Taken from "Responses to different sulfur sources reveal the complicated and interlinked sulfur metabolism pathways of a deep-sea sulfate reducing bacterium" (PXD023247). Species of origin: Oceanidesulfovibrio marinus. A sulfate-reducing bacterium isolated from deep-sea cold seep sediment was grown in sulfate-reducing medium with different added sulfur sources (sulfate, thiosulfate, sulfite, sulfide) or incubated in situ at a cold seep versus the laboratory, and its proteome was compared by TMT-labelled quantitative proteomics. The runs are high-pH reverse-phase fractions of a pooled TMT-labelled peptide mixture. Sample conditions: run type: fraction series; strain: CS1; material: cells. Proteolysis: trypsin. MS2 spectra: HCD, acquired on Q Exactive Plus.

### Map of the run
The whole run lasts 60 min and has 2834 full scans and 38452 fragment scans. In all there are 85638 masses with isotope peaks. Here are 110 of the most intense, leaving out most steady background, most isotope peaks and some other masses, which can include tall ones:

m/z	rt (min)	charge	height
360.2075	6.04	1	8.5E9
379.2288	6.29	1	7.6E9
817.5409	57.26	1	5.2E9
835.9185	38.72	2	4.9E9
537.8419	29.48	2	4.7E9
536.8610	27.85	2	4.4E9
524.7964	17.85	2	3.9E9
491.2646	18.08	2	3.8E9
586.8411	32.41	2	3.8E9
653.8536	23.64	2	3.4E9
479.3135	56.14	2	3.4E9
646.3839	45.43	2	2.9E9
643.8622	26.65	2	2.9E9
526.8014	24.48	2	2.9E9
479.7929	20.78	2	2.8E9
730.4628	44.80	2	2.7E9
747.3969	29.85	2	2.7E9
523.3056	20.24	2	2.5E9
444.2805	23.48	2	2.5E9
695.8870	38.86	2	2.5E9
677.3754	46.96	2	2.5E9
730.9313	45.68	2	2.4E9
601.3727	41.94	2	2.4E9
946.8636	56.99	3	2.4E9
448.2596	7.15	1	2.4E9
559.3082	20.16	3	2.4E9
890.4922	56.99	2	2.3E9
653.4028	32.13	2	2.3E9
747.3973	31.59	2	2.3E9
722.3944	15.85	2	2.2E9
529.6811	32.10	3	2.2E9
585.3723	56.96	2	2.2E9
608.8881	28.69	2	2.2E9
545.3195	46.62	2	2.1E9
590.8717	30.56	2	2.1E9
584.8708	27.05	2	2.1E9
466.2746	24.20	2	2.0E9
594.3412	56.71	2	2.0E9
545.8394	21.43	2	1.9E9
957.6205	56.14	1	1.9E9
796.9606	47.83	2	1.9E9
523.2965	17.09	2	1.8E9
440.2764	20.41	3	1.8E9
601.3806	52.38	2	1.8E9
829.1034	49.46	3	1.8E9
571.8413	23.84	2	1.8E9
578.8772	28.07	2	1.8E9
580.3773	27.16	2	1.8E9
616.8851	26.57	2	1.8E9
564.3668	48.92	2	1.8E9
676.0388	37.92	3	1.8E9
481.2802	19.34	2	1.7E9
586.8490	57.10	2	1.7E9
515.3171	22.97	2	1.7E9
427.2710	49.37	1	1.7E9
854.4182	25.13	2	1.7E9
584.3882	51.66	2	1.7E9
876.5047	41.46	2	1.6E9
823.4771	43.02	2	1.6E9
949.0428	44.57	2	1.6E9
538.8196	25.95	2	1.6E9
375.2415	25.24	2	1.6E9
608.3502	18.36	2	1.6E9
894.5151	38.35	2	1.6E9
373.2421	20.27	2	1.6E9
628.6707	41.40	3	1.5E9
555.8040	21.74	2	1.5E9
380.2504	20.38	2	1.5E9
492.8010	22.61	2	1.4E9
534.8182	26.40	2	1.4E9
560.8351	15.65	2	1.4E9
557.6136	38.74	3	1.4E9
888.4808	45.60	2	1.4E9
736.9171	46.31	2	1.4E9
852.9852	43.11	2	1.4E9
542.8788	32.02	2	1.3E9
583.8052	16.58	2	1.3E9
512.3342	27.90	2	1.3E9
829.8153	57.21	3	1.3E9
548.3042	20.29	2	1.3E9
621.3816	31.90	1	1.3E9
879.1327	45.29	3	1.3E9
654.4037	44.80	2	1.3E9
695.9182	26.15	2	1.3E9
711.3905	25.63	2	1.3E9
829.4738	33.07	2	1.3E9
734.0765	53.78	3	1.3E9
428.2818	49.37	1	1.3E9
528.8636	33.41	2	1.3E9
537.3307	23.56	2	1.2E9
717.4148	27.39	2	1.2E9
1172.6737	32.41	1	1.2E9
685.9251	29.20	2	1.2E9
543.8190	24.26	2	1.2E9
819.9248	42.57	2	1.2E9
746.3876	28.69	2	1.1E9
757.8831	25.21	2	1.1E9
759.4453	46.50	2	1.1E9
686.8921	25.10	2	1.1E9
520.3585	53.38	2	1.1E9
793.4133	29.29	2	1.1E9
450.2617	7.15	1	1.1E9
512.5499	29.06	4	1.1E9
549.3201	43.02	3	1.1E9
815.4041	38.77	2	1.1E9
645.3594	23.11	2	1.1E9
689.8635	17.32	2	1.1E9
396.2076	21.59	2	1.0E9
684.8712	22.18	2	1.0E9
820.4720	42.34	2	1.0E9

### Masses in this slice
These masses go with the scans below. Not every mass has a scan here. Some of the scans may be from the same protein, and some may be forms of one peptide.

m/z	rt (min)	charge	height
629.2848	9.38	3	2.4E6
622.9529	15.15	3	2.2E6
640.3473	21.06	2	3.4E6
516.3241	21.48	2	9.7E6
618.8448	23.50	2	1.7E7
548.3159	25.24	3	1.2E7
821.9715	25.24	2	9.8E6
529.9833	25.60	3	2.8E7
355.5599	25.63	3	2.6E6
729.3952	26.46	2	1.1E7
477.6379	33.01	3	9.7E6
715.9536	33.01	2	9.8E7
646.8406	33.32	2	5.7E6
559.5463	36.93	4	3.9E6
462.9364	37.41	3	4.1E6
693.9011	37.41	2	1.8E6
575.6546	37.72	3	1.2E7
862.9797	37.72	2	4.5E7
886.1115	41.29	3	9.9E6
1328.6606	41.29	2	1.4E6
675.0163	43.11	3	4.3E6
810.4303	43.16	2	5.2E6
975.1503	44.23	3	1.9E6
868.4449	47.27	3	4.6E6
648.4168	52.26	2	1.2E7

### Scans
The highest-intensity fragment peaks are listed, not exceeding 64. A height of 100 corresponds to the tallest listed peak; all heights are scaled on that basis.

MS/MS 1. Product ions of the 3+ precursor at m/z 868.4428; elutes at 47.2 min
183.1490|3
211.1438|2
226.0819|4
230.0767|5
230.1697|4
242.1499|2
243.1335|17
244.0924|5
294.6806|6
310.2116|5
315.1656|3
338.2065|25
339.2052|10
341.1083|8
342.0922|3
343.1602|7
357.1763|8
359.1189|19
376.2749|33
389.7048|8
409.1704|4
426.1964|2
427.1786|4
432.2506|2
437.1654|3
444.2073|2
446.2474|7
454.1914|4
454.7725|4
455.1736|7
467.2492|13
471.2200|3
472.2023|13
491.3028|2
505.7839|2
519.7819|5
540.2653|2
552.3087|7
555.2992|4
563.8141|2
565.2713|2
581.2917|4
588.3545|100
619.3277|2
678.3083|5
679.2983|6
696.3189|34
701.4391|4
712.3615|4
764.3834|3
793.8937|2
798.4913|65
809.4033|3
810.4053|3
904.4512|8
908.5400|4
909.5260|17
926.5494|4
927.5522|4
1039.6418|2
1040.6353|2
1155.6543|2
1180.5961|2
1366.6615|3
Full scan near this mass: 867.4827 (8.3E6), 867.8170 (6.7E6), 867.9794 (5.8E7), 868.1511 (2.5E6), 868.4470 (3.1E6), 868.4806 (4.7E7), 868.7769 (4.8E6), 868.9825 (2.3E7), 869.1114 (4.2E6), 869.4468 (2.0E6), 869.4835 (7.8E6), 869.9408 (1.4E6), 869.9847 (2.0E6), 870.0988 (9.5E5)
Fragment assignments:
  565.2713 y_5+
  904.4512 y_8+
  1180.5961 y_10+
  1366.6615 y_12+
  552.3087 b_3+
  389.7048 b_5++
  446.2474 b_6++
  519.7819 b_7++
  555.2992 b_8++
  619.3277 b_9++
  712.3615 b_11++
  793.8937 b_12++
  230.1697 cleaved tag
ID: [TMT6plex]-NAHPELFAQGEYLPLEFEGGR
Assignment confidence: probable, 90%

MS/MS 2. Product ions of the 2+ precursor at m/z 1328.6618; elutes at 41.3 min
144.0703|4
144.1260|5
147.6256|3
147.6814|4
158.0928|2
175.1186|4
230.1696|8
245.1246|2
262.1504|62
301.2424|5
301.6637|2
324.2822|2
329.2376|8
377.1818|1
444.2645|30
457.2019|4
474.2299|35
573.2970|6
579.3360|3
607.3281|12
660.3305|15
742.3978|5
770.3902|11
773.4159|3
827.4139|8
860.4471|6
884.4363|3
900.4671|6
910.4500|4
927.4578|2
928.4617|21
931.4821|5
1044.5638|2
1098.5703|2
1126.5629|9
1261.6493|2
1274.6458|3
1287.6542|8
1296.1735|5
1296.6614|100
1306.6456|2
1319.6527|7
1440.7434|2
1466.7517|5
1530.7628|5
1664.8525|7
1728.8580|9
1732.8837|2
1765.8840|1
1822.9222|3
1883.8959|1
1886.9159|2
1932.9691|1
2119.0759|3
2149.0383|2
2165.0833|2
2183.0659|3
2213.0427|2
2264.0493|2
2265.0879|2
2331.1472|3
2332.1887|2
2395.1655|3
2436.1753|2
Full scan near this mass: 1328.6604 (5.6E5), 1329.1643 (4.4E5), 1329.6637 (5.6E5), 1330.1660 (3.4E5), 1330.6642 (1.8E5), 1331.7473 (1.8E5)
Fragment assignments:
  175.1186 y_1+
  262.1504 y_2+
  377.1818 y_3+
  474.2299 y_4+
  573.2970 y_5+
  660.3305 y_6+
  773.4159 y_7+
  860.4471 y_8+
  931.4821 y_9+
  1044.5638 y_10+
  1530.7628 y_14+
  1728.8580 y_16+
  1886.9159 y_18+
  2213.0427 y_20+
  329.2376 b_1+
  444.2645 b_2+
  607.3281 b_3+
  770.3902 b_4+
  827.4139 b_5+
  928.4617 b_6+
  1126.5629 b_8+
  1883.8959 b_15+
  2183.0659 b_18+
  2395.1655 b_20+
  158.0928 y_1-NH3+
  245.1246 y_2-NH3+
  457.2019 y_4-NH3+
  1466.7517 y_14-CH4SO+
  1664.8525 y_16-CH4SO+
  1822.9222 y_18-CH4SO+
  910.4500 b_6-H2O+
  1306.6456 b_10-CH4SO+
  2119.0759 b_18-CH4SO+
  2165.0833 b_18-H2O+
  301.2424 a_1+
  579.3360 a_3+
  742.3978 a_4+
  900.4671 a_6+
  1098.5703 a_8+
  1296.6614 parent-CH4SO++
  1319.6527 parent-H2O++
  230.1696 cleaved tag
ID: [TMT6plex]-VDYYGTPTPM[Oxidation]NQLASISVPDSR
Assignment confidence: confident, 99%

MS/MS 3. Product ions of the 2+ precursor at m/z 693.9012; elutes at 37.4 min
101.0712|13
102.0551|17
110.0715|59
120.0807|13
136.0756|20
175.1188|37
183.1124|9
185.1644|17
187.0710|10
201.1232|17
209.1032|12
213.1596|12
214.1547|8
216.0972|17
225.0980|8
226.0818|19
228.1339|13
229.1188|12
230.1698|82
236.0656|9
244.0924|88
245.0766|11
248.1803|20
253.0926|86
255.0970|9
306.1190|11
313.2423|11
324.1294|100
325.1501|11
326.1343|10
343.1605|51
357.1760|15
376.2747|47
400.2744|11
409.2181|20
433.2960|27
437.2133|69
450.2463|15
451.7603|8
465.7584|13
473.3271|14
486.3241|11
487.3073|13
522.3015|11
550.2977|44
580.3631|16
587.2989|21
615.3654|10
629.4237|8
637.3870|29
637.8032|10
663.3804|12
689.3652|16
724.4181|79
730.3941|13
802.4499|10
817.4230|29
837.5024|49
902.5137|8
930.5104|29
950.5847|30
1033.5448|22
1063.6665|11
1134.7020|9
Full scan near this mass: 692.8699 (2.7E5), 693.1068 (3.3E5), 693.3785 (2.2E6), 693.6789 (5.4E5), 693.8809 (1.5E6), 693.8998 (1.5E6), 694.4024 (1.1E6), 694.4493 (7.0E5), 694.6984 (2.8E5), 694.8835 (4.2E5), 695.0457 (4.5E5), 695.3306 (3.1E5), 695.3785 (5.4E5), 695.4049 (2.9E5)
Fragment assignments:
  376.2747 y_1+
  433.2960 y_2+
  580.3631 y_3+
  637.3870 y_4+
  724.4181 y_5+
  837.5024 y_6+
  950.5847 y_7+
  1063.6665 y_8+
  1134.7020 y_9+
  253.0926 b_2+
  324.1294 b_3+
  437.2133 b_4+
  550.2977 b_5+
  663.3804 b_6+
  306.1190 b_3-H2O+
  225.0980 a_2+
  409.2181 a_4+
  522.3015 a_5+
  183.1124 int(IS-H2O)
  201.1232 int(IS)
  209.1032 int(HA)
  110.0715 imm H
  120.0807 imm F
  230.1698 cleaved tag
ID: DHALLISGFGK[TMT6plex]
Assignment confidence: confident, 99%

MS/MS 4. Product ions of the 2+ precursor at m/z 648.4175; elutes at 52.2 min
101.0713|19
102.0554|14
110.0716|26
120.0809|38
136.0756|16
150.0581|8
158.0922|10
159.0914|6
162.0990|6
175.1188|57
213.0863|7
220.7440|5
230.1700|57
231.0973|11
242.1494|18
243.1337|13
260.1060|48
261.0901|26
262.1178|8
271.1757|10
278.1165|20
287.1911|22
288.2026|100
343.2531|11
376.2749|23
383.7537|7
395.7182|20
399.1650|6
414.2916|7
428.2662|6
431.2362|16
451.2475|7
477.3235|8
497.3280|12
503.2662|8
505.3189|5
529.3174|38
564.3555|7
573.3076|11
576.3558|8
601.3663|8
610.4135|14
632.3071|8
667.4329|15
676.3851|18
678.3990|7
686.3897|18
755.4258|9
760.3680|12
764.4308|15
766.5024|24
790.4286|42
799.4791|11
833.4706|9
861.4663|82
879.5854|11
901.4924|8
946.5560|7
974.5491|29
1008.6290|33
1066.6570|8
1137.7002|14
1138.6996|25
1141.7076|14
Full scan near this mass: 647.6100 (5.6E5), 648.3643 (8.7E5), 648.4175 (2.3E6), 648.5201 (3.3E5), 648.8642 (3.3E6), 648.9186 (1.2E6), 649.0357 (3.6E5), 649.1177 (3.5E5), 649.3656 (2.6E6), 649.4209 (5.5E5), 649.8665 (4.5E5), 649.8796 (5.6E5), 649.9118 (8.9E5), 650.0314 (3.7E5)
Fragment assignments:
  175.1188 y_1+
  288.2026 y_2+
  505.3189 y_9++
  287.1911 b_1+
  497.3280 b_3+
  610.4135 b_4+
  667.4329 b_5+
  766.5024 b_6+
  879.5854 b_7+
  1008.6290 b_8+
  158.0922 y_1-NH3+
  271.1757 y_2-NH3+
  102.0554 imm E
  230.1700 cleaved tag
ID: [TMT6plex]-GPLIGVLELR
Assignment confidence: confident, 99%

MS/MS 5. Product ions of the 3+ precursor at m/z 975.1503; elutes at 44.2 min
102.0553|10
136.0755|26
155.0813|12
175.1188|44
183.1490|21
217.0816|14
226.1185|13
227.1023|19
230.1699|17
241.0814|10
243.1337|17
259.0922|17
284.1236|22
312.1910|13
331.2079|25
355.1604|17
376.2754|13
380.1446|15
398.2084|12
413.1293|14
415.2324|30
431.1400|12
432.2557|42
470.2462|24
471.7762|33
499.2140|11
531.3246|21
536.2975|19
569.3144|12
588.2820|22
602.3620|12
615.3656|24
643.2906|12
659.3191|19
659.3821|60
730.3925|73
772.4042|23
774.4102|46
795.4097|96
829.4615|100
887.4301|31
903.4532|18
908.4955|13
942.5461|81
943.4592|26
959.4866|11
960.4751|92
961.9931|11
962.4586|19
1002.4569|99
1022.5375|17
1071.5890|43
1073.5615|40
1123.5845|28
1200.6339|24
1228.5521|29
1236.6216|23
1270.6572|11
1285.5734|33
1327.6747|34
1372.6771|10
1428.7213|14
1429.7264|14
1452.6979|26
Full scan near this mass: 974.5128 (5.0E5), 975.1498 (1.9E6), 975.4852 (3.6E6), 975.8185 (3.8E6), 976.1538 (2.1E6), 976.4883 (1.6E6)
Fragment assignments:
  175.1188 y_1+
  470.2462 y_4+
  569.3144 y_5+
  795.4097 y_7+
  398.2084 y_7++
  908.4955 y_8+
  1022.5375 y_9+
  1123.5845 y_10+
  1270.6572 y_11+
  1327.6747 y_12+
  1428.7213 y_13+
  588.2820 b_3+
  659.3191 b_4+
  772.4042 b_5+
  887.4301 b_6+
  1002.4569 b_7+
  1228.5521 b_9+
  1285.5734 b_10+
  284.1236 int(PEG)
  312.1910 int(PLT)
  102.0553 imm E
  230.1699 cleaved tag
  1429.7264 y_13+ iso1
ID: [TMT6plex]-ENDAIDDPEGPLTGFTNLPEVSHAR
Assignment confidence: confident, 99%

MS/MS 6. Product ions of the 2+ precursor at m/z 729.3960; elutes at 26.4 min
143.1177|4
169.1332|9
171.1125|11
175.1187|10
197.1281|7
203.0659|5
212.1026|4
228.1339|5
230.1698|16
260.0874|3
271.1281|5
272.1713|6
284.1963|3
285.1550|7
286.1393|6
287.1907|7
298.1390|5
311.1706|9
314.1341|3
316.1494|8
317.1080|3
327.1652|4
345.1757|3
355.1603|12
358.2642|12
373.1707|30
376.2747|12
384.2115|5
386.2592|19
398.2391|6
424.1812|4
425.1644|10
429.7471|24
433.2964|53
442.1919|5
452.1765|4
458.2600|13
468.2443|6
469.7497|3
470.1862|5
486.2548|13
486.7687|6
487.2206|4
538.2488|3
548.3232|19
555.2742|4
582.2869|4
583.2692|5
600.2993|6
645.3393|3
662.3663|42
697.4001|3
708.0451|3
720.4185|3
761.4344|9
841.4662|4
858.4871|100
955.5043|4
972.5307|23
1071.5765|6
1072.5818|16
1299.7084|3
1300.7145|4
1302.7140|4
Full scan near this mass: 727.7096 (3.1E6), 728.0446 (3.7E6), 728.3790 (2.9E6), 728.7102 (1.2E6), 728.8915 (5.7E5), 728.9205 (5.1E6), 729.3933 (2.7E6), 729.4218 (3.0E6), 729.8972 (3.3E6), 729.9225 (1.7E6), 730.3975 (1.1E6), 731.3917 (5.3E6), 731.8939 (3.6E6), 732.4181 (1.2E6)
Fragment assignments:
  376.2747 y_1+
  433.2964 y_2+
  548.3232 y_3+
  662.3663 y_4+
  761.4344 y_5+
  858.4871 y_6+
  429.7471 y_6++
  972.5307 y_7+
  486.7687 y_7++
  203.0659 b_2+
  316.1494 b_3+
  373.1707 b_4+
  486.2548 b_5+
  600.2993 b_6+
  358.2642 y_1-H2O+
  645.3393 y_4-NH3+
  841.4662 y_6-NH3+
  955.5043 y_7-NH3+
  298.1390 b_3-H2O+
  355.1603 b_4-H2O+
  468.2443 b_5-H2O+
  582.2869 b_6-H2O+
  583.2692 b_6-NH3+
  345.1757 a_4+
  458.2600 a_5+
  143.1177 int(LG-CO)
  169.1332 int(PV-CO)
  171.1125 int(LG)
  197.1281 int(PV)
  212.1026 int(NP)
  228.1339 int(LN)
  284.1963 int(LGL)
  285.1550 int(GLN)
  286.1393 int(DLG)
  311.1706 int(NPV)
  398.2391 int(LGLN)
  230.1698 cleaved tag
ID: SDLGLNPVNDGK[TMT6plex]
Assignment confidence: confident, 99%

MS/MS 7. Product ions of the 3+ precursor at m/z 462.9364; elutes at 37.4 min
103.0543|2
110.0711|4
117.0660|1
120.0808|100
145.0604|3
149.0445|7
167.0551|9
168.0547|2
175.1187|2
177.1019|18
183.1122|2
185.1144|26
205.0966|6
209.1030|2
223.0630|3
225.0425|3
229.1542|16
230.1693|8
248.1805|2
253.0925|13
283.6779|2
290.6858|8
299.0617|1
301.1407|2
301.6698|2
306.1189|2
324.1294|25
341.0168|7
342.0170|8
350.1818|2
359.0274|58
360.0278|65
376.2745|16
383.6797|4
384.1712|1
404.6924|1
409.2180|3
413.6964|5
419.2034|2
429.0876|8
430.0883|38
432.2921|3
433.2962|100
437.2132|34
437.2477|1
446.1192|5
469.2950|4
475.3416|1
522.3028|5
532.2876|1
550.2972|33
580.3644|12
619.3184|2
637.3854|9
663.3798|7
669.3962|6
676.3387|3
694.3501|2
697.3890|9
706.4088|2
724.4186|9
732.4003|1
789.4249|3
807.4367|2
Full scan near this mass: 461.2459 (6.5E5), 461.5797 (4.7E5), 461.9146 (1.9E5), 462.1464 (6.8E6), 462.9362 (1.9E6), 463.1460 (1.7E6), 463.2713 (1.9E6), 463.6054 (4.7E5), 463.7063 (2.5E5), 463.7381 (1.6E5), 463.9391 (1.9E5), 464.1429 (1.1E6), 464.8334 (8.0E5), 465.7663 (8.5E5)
Same neutral mass as scan 3, at another charge and at about the same time. Shared peaks include that scan's b_4+, b_5+, b_6+, y_1+, y_2+, y_3+, y_4+ and y_5+.
Fragment assignments:
  376.2745 y_1+
  433.2962 y_2+
  580.3644 y_3+
  290.6858 y_3++
  637.3854 y_4+
  724.4186 y_5+
  253.0925 b_2+
  324.1294 b_3+
  437.2132 b_4+
  550.2972 b_5+
  663.3798 b_6+
  807.4367 b_8+
  706.4088 y_5-H2O+
  306.1189 b_3-H2O+
  419.2034 b_4-H2O+
  532.2876 b_5-H2O+
  732.4003 b_7-H2O+
  789.4249 b_8-H2O+
  409.2180 a_4+
  522.3028 a_5+
  117.0660 int(SG-CO)
  145.0604 int(SG)
  177.1019 int(GF-CO)
  205.0966 int(GF)
  209.1030 int(HA)
  110.0711 imm H
  120.0808 imm F
  230.1693 cleaved tag
ID: DHALLISGFGK[TMT6plex]
Assignment confidence: confident, 99%

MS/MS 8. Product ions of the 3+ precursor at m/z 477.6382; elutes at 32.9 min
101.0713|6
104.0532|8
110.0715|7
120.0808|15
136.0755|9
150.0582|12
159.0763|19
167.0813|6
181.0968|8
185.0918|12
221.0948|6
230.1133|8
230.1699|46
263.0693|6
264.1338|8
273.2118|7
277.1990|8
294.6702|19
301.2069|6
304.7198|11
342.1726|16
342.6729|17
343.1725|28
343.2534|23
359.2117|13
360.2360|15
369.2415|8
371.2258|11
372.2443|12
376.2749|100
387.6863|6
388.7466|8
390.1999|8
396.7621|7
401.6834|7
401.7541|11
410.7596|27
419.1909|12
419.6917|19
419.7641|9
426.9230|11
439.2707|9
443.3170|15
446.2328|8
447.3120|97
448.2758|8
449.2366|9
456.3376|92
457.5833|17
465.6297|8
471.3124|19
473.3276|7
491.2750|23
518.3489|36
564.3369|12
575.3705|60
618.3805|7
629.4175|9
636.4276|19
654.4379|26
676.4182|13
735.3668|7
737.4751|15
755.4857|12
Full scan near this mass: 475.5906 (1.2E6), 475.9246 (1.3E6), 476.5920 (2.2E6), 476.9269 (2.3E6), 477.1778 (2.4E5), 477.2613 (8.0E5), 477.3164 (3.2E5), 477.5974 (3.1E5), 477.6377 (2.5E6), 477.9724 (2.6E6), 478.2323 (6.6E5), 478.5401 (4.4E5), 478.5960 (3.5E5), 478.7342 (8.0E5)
Fragment assignments:
  376.2749 y_1+
  447.3120 y_2+
  518.3489 y_3+
  575.3705 y_4+
  676.4182 y_5+
  343.2534 b_1+
  456.3376 b_2+
  654.4379 b_4+
  755.4857 b_5+
  636.4276 b_4-H2O+
  737.4751 b_5-H2O+
  159.0763 int(TG)
  230.1133 int(TGA)
  230.1699 cleaved tag
ID: [TMT6plex]-IIPTTTGAAK[TMT6plex]
Assignment confidence: confident, 99%

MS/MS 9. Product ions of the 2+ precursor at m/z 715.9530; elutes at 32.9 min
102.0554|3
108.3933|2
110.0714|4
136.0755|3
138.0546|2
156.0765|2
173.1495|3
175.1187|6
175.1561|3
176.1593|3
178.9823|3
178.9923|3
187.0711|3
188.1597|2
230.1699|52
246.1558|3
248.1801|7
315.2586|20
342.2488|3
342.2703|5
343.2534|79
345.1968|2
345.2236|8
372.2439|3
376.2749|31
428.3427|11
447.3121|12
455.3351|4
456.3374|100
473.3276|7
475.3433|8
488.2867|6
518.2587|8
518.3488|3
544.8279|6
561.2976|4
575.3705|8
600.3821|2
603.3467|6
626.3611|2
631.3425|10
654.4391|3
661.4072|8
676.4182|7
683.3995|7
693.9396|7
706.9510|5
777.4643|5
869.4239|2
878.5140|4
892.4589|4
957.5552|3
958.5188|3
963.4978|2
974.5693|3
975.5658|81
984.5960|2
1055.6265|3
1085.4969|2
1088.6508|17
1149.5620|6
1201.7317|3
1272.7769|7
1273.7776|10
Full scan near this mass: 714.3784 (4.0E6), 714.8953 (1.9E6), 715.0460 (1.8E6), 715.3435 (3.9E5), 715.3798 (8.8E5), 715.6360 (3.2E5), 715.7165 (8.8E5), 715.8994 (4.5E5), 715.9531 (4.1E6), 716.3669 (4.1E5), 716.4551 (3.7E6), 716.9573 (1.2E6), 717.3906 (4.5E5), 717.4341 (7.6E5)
Same neutral mass as scan 8, in a different charge state and at about the same time. Recurring here: that scan's b_1+, b_2+, b_4+, y_1+, y_2+, y_3+, y_4+ and y_5+.
Fragment assignments:
  376.2749 y_1+
  447.3121 y_2+
  518.3488 y_3+
  575.3705 y_4+
  676.4182 y_5+
  777.4643 y_6+
  878.5140 y_7+
  975.5658 y_8+
  488.2867 y_8++
  1088.6508 y_9+
  544.8279 y_9++
  343.2534 b_1+
  456.3374 b_2+
  654.4391 b_4+
  984.5960 b_8+
  1055.6265 b_9+
  957.5552 y_8-H2O+
  315.2586 a_1+
  428.3427 a_2+
  706.9510 parent-H2O++
  230.1699 cleaved tag
ID: [TMT6plex]-IIPTTTGAAK[TMT6plex]
Assignment confidence: confident, 99%

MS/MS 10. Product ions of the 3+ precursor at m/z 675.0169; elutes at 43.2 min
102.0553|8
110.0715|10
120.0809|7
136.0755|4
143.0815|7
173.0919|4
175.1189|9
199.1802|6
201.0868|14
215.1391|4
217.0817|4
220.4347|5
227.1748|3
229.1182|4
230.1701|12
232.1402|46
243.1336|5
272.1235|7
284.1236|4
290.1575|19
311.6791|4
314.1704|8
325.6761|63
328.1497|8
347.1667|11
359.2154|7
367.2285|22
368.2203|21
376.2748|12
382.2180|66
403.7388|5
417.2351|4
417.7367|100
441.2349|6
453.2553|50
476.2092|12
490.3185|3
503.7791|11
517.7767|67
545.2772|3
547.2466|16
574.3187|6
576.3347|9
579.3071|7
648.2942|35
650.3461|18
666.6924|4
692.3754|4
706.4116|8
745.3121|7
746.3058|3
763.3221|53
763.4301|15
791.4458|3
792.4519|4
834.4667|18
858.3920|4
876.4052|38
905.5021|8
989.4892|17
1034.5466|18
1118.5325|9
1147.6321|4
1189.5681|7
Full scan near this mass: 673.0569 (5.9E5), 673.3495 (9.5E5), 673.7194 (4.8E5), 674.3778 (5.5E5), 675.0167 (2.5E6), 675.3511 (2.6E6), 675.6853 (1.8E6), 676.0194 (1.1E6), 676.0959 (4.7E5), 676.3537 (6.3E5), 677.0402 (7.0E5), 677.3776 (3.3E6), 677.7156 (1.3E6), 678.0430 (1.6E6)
Fragment assignments:
  175.1189 y_1+
  232.1402 y_2+
  347.1667 y_3+
  476.2092 y_4+
  547.2466 y_5+
  648.2942 y_6+
  763.3221 y_7+
  876.4052 y_8+
  989.4892 y_9+
  1118.5325 y_10+
  1189.5681 y_11+
  367.2285 b_1+
  579.3071 b_3+
  290.1575 b_3++
  650.3461 b_4+
  325.6761 b_4++
  763.4301 b_5+
  382.2180 b_5++
  834.4667 b_6+
  417.7367 b_6++
  905.5021 b_7+
  453.2553 b_7++
  1034.5466 b_8+
  517.7767 b_8++
  1147.6321 b_9+
  574.3187 b_9++
  745.3121 y_7-H2O+
  858.3920 y_8-H2O+
  143.0815 int(AA)
  173.0919 int(TA)
  199.1802 int(LL-CO)
  201.0868 int(AE)
  215.1391 int(EL-CO)
  217.0817 int(DT)
  227.1748 int(LL)
  229.1182 int(LD)
  243.1336 int(EL)
  272.1235 int(AAE)
  284.1236 int(PDA)
  314.1704 int(AEL)
  102.0553 imm E
  110.0715 imm H
  230.1701 cleaved tag
ID: [TMT6plex]-HPDALAAELLDTAEDGR
Assignment confidence: confident, 99%

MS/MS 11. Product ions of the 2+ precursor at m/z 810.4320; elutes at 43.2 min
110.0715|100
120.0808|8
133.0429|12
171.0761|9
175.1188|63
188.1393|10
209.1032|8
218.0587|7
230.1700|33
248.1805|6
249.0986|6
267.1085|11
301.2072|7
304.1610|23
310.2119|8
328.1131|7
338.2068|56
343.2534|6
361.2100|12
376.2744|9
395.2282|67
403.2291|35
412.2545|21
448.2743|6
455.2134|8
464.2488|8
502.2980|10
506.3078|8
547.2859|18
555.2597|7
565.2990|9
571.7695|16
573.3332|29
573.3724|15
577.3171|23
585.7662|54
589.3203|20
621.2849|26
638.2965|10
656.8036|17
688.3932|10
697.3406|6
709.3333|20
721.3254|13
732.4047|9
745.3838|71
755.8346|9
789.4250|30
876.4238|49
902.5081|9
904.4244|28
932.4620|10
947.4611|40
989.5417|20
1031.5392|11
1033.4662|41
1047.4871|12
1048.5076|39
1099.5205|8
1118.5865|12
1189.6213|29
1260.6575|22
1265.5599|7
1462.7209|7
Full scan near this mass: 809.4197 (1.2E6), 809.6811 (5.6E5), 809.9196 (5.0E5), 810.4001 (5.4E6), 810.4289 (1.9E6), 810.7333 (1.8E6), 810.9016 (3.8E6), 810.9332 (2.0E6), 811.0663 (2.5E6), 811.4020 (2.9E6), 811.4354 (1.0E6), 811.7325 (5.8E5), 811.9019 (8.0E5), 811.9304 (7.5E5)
Fragment assignments:
  175.1188 y_1+
  573.3724 y_5+
  1031.5392 y_9+
  361.2100 b_1+
  589.3203 b_3+
  688.3932 b_4+
  932.4620 b_6+
  1047.4871 b_7+
  230.1700 cleaved tag
ID: [TMT6plex]-MLDVEDDSVVLR
Assignment confidence: likely, 70%
Next best: other (unlikely, 30%)

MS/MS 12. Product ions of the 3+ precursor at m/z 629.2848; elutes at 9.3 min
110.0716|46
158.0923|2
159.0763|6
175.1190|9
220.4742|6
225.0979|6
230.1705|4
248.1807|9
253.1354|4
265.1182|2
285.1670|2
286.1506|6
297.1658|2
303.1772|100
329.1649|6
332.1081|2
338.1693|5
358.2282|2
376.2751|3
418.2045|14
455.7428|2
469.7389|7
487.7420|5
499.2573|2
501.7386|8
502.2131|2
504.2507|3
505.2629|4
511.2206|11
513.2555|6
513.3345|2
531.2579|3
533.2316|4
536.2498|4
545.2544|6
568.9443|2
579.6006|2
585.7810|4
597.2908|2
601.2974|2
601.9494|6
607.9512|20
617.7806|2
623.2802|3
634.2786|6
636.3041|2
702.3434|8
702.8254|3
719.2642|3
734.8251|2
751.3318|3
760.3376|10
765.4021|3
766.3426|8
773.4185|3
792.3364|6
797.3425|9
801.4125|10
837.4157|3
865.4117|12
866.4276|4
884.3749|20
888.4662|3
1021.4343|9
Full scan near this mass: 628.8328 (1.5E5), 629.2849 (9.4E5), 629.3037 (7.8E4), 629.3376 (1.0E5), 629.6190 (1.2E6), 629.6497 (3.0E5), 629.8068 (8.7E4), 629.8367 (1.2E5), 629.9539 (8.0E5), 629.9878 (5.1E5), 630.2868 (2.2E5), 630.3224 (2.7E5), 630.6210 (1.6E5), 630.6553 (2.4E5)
Fragment assignments:
  175.1190 y_1+
  303.1772 y_2+
  418.2045 y_3+
  533.2316 y_4+
  634.2786 y_5+
  797.3425 y_6+
  884.3749 y_7+
  1021.4343 y_8+
  511.2206 y_8++
  358.2282 b_2+
  505.2629 b_3+
  766.3426 b_5+
  865.4117 b_6+
  501.7386 b_7++
  545.2544 b_8++
  734.8251 b_11++
  792.3364 b_12++
  158.0923 y_1-NH3+
  285.1670 y_2-H2O+
  286.1506 y_2-NH3+
  502.2131 y_8-H2O++
  601.2974 b_4-CH4SO+
  702.3434 b_5-CH4SO+
  801.4125 b_6-CH4SO+
  536.2498 b_8-H2O++
  617.7806 b_9-H2O++
  837.4157 a_6+
  607.9512 parent-CH4SO+++
  623.2802 parent-H2O+++
  225.0979 int(HS)
  265.1182 int(YT)
  332.1081 int(TN[Deamidated]D)
  110.0716 imm H
  230.1705 cleaved tag
ID: [TMT6plex]-GAM[Oxidation]C[Carbamidomethyl]TVHSYTN[Deamidated]DQR
Assignment confidence: confident, 99%

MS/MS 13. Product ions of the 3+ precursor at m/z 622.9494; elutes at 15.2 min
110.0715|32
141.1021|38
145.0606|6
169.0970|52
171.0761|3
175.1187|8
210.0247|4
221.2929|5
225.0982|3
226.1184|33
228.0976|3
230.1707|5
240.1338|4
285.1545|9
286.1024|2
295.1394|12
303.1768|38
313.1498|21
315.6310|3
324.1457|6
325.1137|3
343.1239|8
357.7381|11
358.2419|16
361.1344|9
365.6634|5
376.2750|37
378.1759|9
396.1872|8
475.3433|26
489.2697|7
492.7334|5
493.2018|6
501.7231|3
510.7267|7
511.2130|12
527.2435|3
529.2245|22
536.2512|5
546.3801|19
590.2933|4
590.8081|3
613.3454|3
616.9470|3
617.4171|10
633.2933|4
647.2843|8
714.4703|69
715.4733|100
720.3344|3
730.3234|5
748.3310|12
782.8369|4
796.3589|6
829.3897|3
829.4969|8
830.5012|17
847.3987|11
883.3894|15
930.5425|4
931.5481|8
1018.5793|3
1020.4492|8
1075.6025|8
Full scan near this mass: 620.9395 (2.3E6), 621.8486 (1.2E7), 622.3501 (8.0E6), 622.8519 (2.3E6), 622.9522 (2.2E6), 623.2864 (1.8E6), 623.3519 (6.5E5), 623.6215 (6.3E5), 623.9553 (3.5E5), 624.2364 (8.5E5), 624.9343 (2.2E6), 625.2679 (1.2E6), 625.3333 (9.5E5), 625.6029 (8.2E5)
Fragment assignments: nothing assigned
ID: unassigned

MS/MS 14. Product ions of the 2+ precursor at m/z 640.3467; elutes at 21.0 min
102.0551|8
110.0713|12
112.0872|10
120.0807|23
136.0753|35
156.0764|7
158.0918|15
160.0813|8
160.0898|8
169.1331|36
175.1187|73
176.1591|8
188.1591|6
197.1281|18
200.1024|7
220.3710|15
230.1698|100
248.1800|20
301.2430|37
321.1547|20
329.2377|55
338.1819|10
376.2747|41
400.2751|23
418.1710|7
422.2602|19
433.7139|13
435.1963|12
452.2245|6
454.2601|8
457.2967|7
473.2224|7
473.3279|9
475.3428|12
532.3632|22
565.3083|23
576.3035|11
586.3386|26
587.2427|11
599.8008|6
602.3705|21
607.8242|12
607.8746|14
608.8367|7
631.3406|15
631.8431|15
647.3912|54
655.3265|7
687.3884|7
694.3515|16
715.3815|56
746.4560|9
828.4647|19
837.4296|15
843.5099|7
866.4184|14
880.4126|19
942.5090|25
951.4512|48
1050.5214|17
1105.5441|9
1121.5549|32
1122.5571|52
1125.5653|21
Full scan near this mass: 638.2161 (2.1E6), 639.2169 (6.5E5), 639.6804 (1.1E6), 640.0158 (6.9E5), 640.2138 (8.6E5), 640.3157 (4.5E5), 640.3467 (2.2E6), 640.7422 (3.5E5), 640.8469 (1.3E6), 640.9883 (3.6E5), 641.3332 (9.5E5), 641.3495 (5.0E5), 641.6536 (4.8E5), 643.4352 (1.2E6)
Fragment assignments:
  175.1187 y_1+
  338.1819 y_2+
  452.2245 y_3+
  565.3083 y_4+
  694.3515 y_5+
  880.4126 y_7+
  951.4512 y_8+
  329.2377 b_1+
  400.2751 b_2+
  457.2967 b_3+
  586.3386 b_4+
  715.3815 b_5+
  828.4647 b_6+
  942.5090 b_7+
  158.0918 y_1-NH3+
  321.1547 y_2-NH3+
  435.1963 y_3-NH3+
  301.2430 a_1+
  687.3884 a_5+
  631.3406 parent-H2O++
  102.0551 imm E
  112.0872 imm R-NH3
  136.0753 imm Y
  230.1698 cleaved tag
  631.8431 parent-H2O++ iso1
ID: [TMT6plex]-VAGEEINYR
Assignment confidence: confident, 99%

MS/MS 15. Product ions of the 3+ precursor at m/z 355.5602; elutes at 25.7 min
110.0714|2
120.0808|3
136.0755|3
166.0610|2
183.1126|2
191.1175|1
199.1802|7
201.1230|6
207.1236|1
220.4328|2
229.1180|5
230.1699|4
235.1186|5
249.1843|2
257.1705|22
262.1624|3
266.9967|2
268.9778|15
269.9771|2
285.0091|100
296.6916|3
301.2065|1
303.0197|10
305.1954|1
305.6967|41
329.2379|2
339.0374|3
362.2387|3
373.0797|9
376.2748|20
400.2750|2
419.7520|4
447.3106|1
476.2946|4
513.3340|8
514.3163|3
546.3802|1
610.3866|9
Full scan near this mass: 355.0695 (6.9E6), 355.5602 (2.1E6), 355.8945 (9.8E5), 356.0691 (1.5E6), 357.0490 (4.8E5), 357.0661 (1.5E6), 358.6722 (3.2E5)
Fragment assignments:
  376.2748 y_1+
  513.3340 y_2+
  257.1705 y_2++
  610.3866 y_3+
  305.6967 y_3++
  362.2387 y_4++
  419.7520 y_5++
  476.2946 y_6++
  199.1802 a_2+
  110.0714 imm H
  230.1699 cleaved tag
ID: ILDLPHK[TMT6plex]
Assignment confidence: confident, 99%

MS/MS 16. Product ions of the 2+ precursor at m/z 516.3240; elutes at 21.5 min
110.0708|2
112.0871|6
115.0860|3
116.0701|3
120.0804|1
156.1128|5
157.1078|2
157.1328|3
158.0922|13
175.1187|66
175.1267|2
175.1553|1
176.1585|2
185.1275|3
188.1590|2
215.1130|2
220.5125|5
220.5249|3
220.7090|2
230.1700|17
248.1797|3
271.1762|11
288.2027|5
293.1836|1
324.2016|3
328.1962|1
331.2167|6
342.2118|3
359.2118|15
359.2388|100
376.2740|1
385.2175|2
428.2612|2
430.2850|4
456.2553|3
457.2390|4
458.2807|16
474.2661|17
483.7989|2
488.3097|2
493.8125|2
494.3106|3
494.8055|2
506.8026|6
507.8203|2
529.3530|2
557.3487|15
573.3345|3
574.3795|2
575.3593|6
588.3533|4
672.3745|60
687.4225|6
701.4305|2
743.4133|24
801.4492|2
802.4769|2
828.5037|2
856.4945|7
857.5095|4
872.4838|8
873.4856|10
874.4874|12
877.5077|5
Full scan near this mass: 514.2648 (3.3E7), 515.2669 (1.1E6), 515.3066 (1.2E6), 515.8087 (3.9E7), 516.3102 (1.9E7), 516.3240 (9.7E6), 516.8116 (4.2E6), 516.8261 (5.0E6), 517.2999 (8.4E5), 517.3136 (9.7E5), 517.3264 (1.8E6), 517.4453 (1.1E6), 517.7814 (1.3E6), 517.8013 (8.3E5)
Fragment assignments:
  175.1187 y_1+
  701.4305 y_7+
  331.2167 b_1+
  588.3533 b_4+
  687.4225 b_5+
  157.1078 y_1-H2O+
  158.0922 y_1-NH3+
  215.1130 y_2-NH3+
  328.1962 y_3-NH3+
  342.2118 y_7-H2O++
  112.0871 imm R-NH3
  230.1700 cleaved tag
ID: [TMT6plex]-TGTVVLGR
Assignment confidence: possible, 60%
Next best: other (possible, 40%)

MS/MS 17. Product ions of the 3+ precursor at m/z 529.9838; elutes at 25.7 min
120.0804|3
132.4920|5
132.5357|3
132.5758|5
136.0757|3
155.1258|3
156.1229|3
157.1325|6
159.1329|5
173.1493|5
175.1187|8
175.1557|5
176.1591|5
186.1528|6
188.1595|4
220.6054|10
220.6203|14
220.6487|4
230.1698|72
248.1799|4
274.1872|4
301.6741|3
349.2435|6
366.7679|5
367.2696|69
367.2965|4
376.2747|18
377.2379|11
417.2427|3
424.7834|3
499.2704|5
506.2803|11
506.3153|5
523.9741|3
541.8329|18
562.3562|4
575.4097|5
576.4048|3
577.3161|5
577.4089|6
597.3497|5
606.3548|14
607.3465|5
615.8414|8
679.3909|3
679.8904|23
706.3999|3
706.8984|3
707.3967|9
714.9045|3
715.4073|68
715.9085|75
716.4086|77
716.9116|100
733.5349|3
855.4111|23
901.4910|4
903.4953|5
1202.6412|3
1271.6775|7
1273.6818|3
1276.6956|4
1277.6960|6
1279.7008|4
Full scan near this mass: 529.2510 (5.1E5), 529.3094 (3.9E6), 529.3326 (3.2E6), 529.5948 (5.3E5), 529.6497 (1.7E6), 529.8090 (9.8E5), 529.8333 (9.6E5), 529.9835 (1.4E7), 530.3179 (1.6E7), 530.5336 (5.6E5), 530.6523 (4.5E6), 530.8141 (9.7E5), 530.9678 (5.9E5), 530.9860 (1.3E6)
Fragment assignments:
  376.2747 y_1+
  733.5349 y_2+
  367.2696 y_2++
  424.7834 y_3++
  506.3153 y_4++
  541.8329 y_5++
  606.3548 y_6++
  377.2379 b_1+
  506.2803 b_2+
  577.3161 b_3+
  855.4111 b_5+
  597.3497 y_6-H2O++
  349.2435 a_1+
  523.9741 parent-H2O+++
  120.0804 imm F
  136.0757 imm Y
  230.1698 cleaved tag
ID: [TMT6plex]-FEAYDK[TMT6plex]K[TMT6plex]
Assignment confidence: confident, 99%

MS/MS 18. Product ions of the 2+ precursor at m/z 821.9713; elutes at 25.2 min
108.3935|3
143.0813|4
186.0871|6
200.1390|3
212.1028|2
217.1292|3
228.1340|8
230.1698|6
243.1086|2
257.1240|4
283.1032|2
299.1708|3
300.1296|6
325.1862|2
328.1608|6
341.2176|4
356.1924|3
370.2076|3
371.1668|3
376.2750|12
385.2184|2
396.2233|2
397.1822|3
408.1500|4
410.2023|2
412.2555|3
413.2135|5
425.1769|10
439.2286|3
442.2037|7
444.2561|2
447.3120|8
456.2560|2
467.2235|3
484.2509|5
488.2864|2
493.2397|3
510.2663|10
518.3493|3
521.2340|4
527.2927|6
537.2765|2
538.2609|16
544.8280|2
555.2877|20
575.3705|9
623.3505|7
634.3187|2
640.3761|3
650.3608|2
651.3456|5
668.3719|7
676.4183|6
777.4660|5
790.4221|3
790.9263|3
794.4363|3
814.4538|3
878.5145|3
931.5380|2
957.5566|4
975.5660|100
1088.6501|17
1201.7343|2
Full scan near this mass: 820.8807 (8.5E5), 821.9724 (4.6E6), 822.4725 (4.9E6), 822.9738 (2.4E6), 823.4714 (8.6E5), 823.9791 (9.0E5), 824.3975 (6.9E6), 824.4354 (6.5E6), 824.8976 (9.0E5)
Relative to scan 8, this peptide measures about 212.04 Da heavier. Shared peaks include that scan's y_1+, y_2+, y_3+, y_4+ and y_5+. Shifted by that mass: that scan's b_1+ to 555.2877 (b_6+ here), b_2+ to 668.3719 (b_7+ here).
Fragment assignments:
  376.2750 y_1+
  447.3120 y_2+
  518.3493 y_3+
  575.3705 y_4+
  676.4183 y_5+
  777.4660 y_6+
  878.5145 y_7+
  975.5660 y_8+
  488.2864 y_8++
  1088.6501 y_9+
  544.8280 y_9++
  1201.7343 y_10+
  143.0813 b_2+
  328.1608 b_4+
  442.2037 b_5+
  555.2877 b_6+
  668.3719 b_7+
  957.5566 y_8-H2O+
  425.1769 b_5-NH3+
  537.2765 b_6-H2O+
  538.2609 b_6-NH3+
  650.3608 b_7-H2O+
  651.3456 b_7-NH3+
  527.2927 a_6+
  640.3761 a_7+
  186.0871 int(GQ)
  200.1390 int(NI-CO)
  228.1340 int(NI)
  243.1086 int(QN)
  257.1240 int(AGQ)
  300.1296 int(GQN)
  341.2176 int(NII)
  356.1924 int(QNI)
  371.1668 int(AGQN)
  413.2135 int(GQNI)
  230.1698 cleaved tag
ID: AAGQNIIPTTTGAAK[TMT6plex]
Assignment confidence: confident, 99%

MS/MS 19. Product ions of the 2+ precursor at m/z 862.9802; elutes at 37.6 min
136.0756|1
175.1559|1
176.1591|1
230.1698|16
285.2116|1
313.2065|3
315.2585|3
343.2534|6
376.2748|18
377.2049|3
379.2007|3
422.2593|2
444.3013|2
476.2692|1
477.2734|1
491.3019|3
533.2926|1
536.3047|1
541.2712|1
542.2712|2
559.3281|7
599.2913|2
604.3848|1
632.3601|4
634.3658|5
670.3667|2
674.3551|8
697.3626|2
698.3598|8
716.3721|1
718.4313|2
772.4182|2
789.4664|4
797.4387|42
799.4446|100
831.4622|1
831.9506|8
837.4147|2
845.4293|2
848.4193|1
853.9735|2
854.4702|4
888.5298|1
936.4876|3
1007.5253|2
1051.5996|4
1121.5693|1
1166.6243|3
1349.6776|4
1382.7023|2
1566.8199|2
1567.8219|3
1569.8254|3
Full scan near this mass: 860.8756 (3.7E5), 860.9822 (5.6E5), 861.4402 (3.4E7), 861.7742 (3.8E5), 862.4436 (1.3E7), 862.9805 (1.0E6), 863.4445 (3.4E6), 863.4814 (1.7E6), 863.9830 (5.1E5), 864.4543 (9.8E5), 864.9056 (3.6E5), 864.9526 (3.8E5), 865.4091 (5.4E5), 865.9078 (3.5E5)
Fragment assignments:
  376.2748 y_1+
  491.3019 y_2+
  604.3848 y_3+
  718.4313 y_4+
  789.4664 y_5+
  888.5298 y_6+
  1051.5996 y_7+
  1166.6243 y_8+
  1382.7023 y_10+
  343.2534 b_1+
  444.3013 b_2+
  559.3281 b_3+
  674.3551 b_4+
  837.4147 b_5+
  936.4876 b_6+
  1007.5253 b_7+
  1121.5693 b_8+
  1349.6776 b_10+
  315.2585 a_1+
  853.9735 parent-H2O++
  854.4702 parent-NH3++
  136.0756 imm Y
  230.1698 cleaved tag
ID: [TMT6plex]-LTDDYVANIDK[TMT6plex]
Assignment confidence: confident, 99%

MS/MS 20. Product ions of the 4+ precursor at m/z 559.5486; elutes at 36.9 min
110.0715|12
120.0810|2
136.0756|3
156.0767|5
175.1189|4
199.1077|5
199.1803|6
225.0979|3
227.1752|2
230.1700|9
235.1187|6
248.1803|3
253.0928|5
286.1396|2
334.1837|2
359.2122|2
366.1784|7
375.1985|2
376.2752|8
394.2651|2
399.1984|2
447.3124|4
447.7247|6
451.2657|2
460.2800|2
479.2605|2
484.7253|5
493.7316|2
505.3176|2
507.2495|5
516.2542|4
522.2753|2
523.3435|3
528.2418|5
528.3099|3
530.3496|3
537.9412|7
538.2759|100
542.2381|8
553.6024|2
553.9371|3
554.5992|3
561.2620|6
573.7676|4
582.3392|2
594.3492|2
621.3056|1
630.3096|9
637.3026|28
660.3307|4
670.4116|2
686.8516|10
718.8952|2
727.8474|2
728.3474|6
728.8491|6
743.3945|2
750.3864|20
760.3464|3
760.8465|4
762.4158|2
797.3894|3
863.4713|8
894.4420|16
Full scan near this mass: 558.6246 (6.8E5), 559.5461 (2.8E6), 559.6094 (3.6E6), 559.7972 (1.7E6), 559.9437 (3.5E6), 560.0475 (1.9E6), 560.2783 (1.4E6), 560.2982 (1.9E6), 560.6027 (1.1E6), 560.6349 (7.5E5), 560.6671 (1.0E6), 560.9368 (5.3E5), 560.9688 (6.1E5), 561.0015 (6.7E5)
Fragment assignments:
  175.1189 y_1+
  375.1985 y_3+
  561.2620 y_5+
  660.3307 y_6+
  797.3894 y_7+
  399.1984 y_7++
  894.4420 y_8+
  447.7247 y_8++
  516.2542 y_9++
  573.7676 y_10++
  630.3096 y_11++
  686.8516 y_12++
  743.3945 y_13++
  359.2122 b_1+
  522.2753 b_2+
  637.3026 b_3+
  750.3864 b_4+
  863.4713 b_5+
  507.2495 y_9-H2O++
  621.3056 y_11-H2O++
  286.1396 int(VGE)
  366.1784 int(IDH)
  479.2605 int(IIDH)
  110.0715 imm H
  136.0756 imm Y
  230.1700 cleaved tag
ID: [TMT6plex]-EYDLLIIDHPHVGEAER
Assignment confidence: confident, 99%

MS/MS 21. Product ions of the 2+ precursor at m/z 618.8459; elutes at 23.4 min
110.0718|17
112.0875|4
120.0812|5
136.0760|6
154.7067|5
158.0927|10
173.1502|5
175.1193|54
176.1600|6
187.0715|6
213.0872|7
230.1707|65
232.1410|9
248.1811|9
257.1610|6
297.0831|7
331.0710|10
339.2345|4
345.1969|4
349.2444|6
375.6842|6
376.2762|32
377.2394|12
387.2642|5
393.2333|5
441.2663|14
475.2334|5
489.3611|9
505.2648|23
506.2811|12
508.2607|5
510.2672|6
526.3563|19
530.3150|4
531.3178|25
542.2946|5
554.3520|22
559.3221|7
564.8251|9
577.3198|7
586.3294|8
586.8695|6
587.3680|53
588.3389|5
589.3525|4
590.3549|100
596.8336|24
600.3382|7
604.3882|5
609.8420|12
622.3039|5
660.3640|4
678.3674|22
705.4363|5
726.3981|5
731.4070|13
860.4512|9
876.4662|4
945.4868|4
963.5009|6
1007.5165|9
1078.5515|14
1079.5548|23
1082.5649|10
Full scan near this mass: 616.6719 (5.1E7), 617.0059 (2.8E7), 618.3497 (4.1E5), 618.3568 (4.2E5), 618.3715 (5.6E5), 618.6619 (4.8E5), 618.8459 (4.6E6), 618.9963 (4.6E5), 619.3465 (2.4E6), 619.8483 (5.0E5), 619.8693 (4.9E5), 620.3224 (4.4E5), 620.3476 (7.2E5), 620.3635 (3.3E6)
Fragment assignments:
  175.1193 y_1+
  559.3221 y_5+
  660.3640 y_6+
  731.4070 y_7+
  860.4512 y_8+
  377.2394 b_1+
  506.2811 b_2+
  577.3198 b_3+
  678.3674 b_4+
  876.4662 b_6+
  963.5009 b_7+
  158.0927 y_1-NH3+
  257.1610 y_2-NH3+
  542.2946 y_5-NH3+
  945.4868 b_7-H2O+
  349.2444 a_1+
  609.8420 parent-H2O++
  112.0875 imm R-NH3
  120.0812 imm F
  230.1707 cleaved tag
ID: [TMT6plex]-FEATPTSVR
Assignment confidence: confident, 99%

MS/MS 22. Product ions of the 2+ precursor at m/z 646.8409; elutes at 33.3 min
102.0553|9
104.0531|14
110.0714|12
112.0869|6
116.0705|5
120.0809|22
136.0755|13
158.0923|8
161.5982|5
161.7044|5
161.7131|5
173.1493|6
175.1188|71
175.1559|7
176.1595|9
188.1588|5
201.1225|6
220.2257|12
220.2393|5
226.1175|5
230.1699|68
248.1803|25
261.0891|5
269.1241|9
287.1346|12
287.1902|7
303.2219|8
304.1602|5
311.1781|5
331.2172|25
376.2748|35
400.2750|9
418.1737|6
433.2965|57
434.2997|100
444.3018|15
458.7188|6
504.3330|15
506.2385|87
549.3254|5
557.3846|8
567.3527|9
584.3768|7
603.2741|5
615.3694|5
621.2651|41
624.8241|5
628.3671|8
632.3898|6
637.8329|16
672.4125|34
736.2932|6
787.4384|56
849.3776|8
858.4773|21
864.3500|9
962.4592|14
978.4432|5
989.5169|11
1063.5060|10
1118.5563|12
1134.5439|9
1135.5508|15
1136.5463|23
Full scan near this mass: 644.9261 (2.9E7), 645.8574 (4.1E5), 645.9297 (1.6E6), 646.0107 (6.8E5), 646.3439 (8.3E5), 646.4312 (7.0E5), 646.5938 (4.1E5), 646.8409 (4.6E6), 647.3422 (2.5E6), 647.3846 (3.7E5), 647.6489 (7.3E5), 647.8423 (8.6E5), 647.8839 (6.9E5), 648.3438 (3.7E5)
Fragment assignments:
  175.1188 y_1+
  304.1602 y_2+
  506.2385 y_4+
  621.2651 y_5+
  736.2932 y_6+
  849.3776 y_7+
  962.4592 y_8+
  331.2172 b_1+
  444.3018 b_2+
  557.3846 b_3+
  672.4125 b_4+
  787.4384 b_5+
  858.4773 b_6+
  989.5169 b_7+
  1118.5563 b_8+
  158.0923 y_1-NH3+
  287.1346 y_2-NH3+
  418.1737 y_3-NH3+
  303.2219 a_1+
  637.8329 parent-H2O++
  261.0891 int(ME)
  102.0553 imm E
  104.0531 imm M
  112.0869 imm R-NH3
  230.1699 cleaved tag
ID: [TMT6plex]-TILDDAMER
Assignment confidence: confident, 99%

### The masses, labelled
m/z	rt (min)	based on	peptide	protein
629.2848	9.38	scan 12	[TMT6plex]-GAM[Oxidation]C[Carbamidomethyl]TVHSYTN[Deamidated]DQR	gap
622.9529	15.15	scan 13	unlabelled	-
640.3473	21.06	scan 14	[TMT6plex]-VAGEEINYR	treY
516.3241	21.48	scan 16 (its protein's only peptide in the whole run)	[TMT6plex]-TGTVVLGR (uncertain)	flgI, if the peptide is right (rests on one peptide)
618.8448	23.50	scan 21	[TMT6plex]-FEATPTSVR	treY
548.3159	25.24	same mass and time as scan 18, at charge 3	AAGQNIIPTTTGAAK[TMT6plex]	gap
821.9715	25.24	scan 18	AAGQNIIPTTTGAAK[TMT6plex]	gap
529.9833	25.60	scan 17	[TMT6plex]-FEAYDK[TMT6plex]K[TMT6plex]	Integration host factor subunit alpha (A0A6P1ZKF7)
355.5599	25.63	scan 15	ILDLPHK[TMT6plex]	gap
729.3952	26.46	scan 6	SDLGLNPVNDGK[TMT6plex]	frr
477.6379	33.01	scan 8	[TMT6plex]-IIPTTTGAAK[TMT6plex]	gap
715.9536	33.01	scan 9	[TMT6plex]-IIPTTTGAAK[TMT6plex]	gap
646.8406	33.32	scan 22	[TMT6plex]-TILDDAMER	frr
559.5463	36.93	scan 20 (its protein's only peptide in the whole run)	[TMT6plex]-EYDLLIIDHPHVGEAER	Extracellular solute-binding protein (A0A6P1ZH74) (rests on one peptide)
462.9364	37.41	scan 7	DHALLISGFGK[TMT6plex]	Integration host factor subunit alpha (A0A6P1ZKF7)
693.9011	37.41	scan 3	DHALLISGFGK[TMT6plex]	Integration host factor subunit alpha (A0A6P1ZKF7)
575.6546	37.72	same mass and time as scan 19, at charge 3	[TMT6plex]-LTDDYVANIDK[TMT6plex]	frr
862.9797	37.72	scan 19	[TMT6plex]-LTDDYVANIDK[TMT6plex]	frr
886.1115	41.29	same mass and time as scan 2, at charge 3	[TMT6plex]-VDYYGTPTPM[Oxidation]NQLASISVPDSR	frr
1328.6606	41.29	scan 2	[TMT6plex]-VDYYGTPTPM[Oxidation]NQLASISVPDSR	frr
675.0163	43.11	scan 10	[TMT6plex]-HPDALAAELLDTAEDGR	treY
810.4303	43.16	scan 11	[TMT6plex]-MLDVEDDSVVLR (uncertain)	histidine kinase (A0A6P1ZKK6), if the peptide is right
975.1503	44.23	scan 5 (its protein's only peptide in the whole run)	[TMT6plex]-ENDAIDDPEGPLTGFTNLPEVSHAR	Lytic transglycosylase domain-containing protein (A0ABX6NC05) (rests on one peptide)
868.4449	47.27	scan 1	[TMT6plex]-NAHPELFAQGEYLPLEFEGGR	treY
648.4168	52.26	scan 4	[TMT6plex]-GPLIGVLELR	histidine kinase (A0A6P1ZKK6)

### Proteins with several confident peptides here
- Scans 1, 10, 14 and 21: 4 peptides of Malto-oligosyltrehalose synthase (treY, A0ABX6NFD4). These scans cover residues 285-293, 798-814, 828-848 and 911-919 of its 934 residues.
- Scans 2, 6, 19 and 22: 4 peptides of Ribosome-recycling factor (frr, A0A6P1ZM55). These scans cover residues 3-11, 41-62, 84-95 and 162-172 of its 184 residues.
- Scans 3, 7 and 17: 2 peptides of Integration host factor subunit alpha (DQK91_03770, A0A6P1ZKF7). These scans cover residues 44-61 of its 97 residues.
- Scans 8, 9, 12, 15 and 18: 4 peptides of Glyceraldehyde-3-phosphate dehydrogenase (gap, A0A6P1ZJK8). These scans cover residues 176-196 and 203-217 of its 338 residues.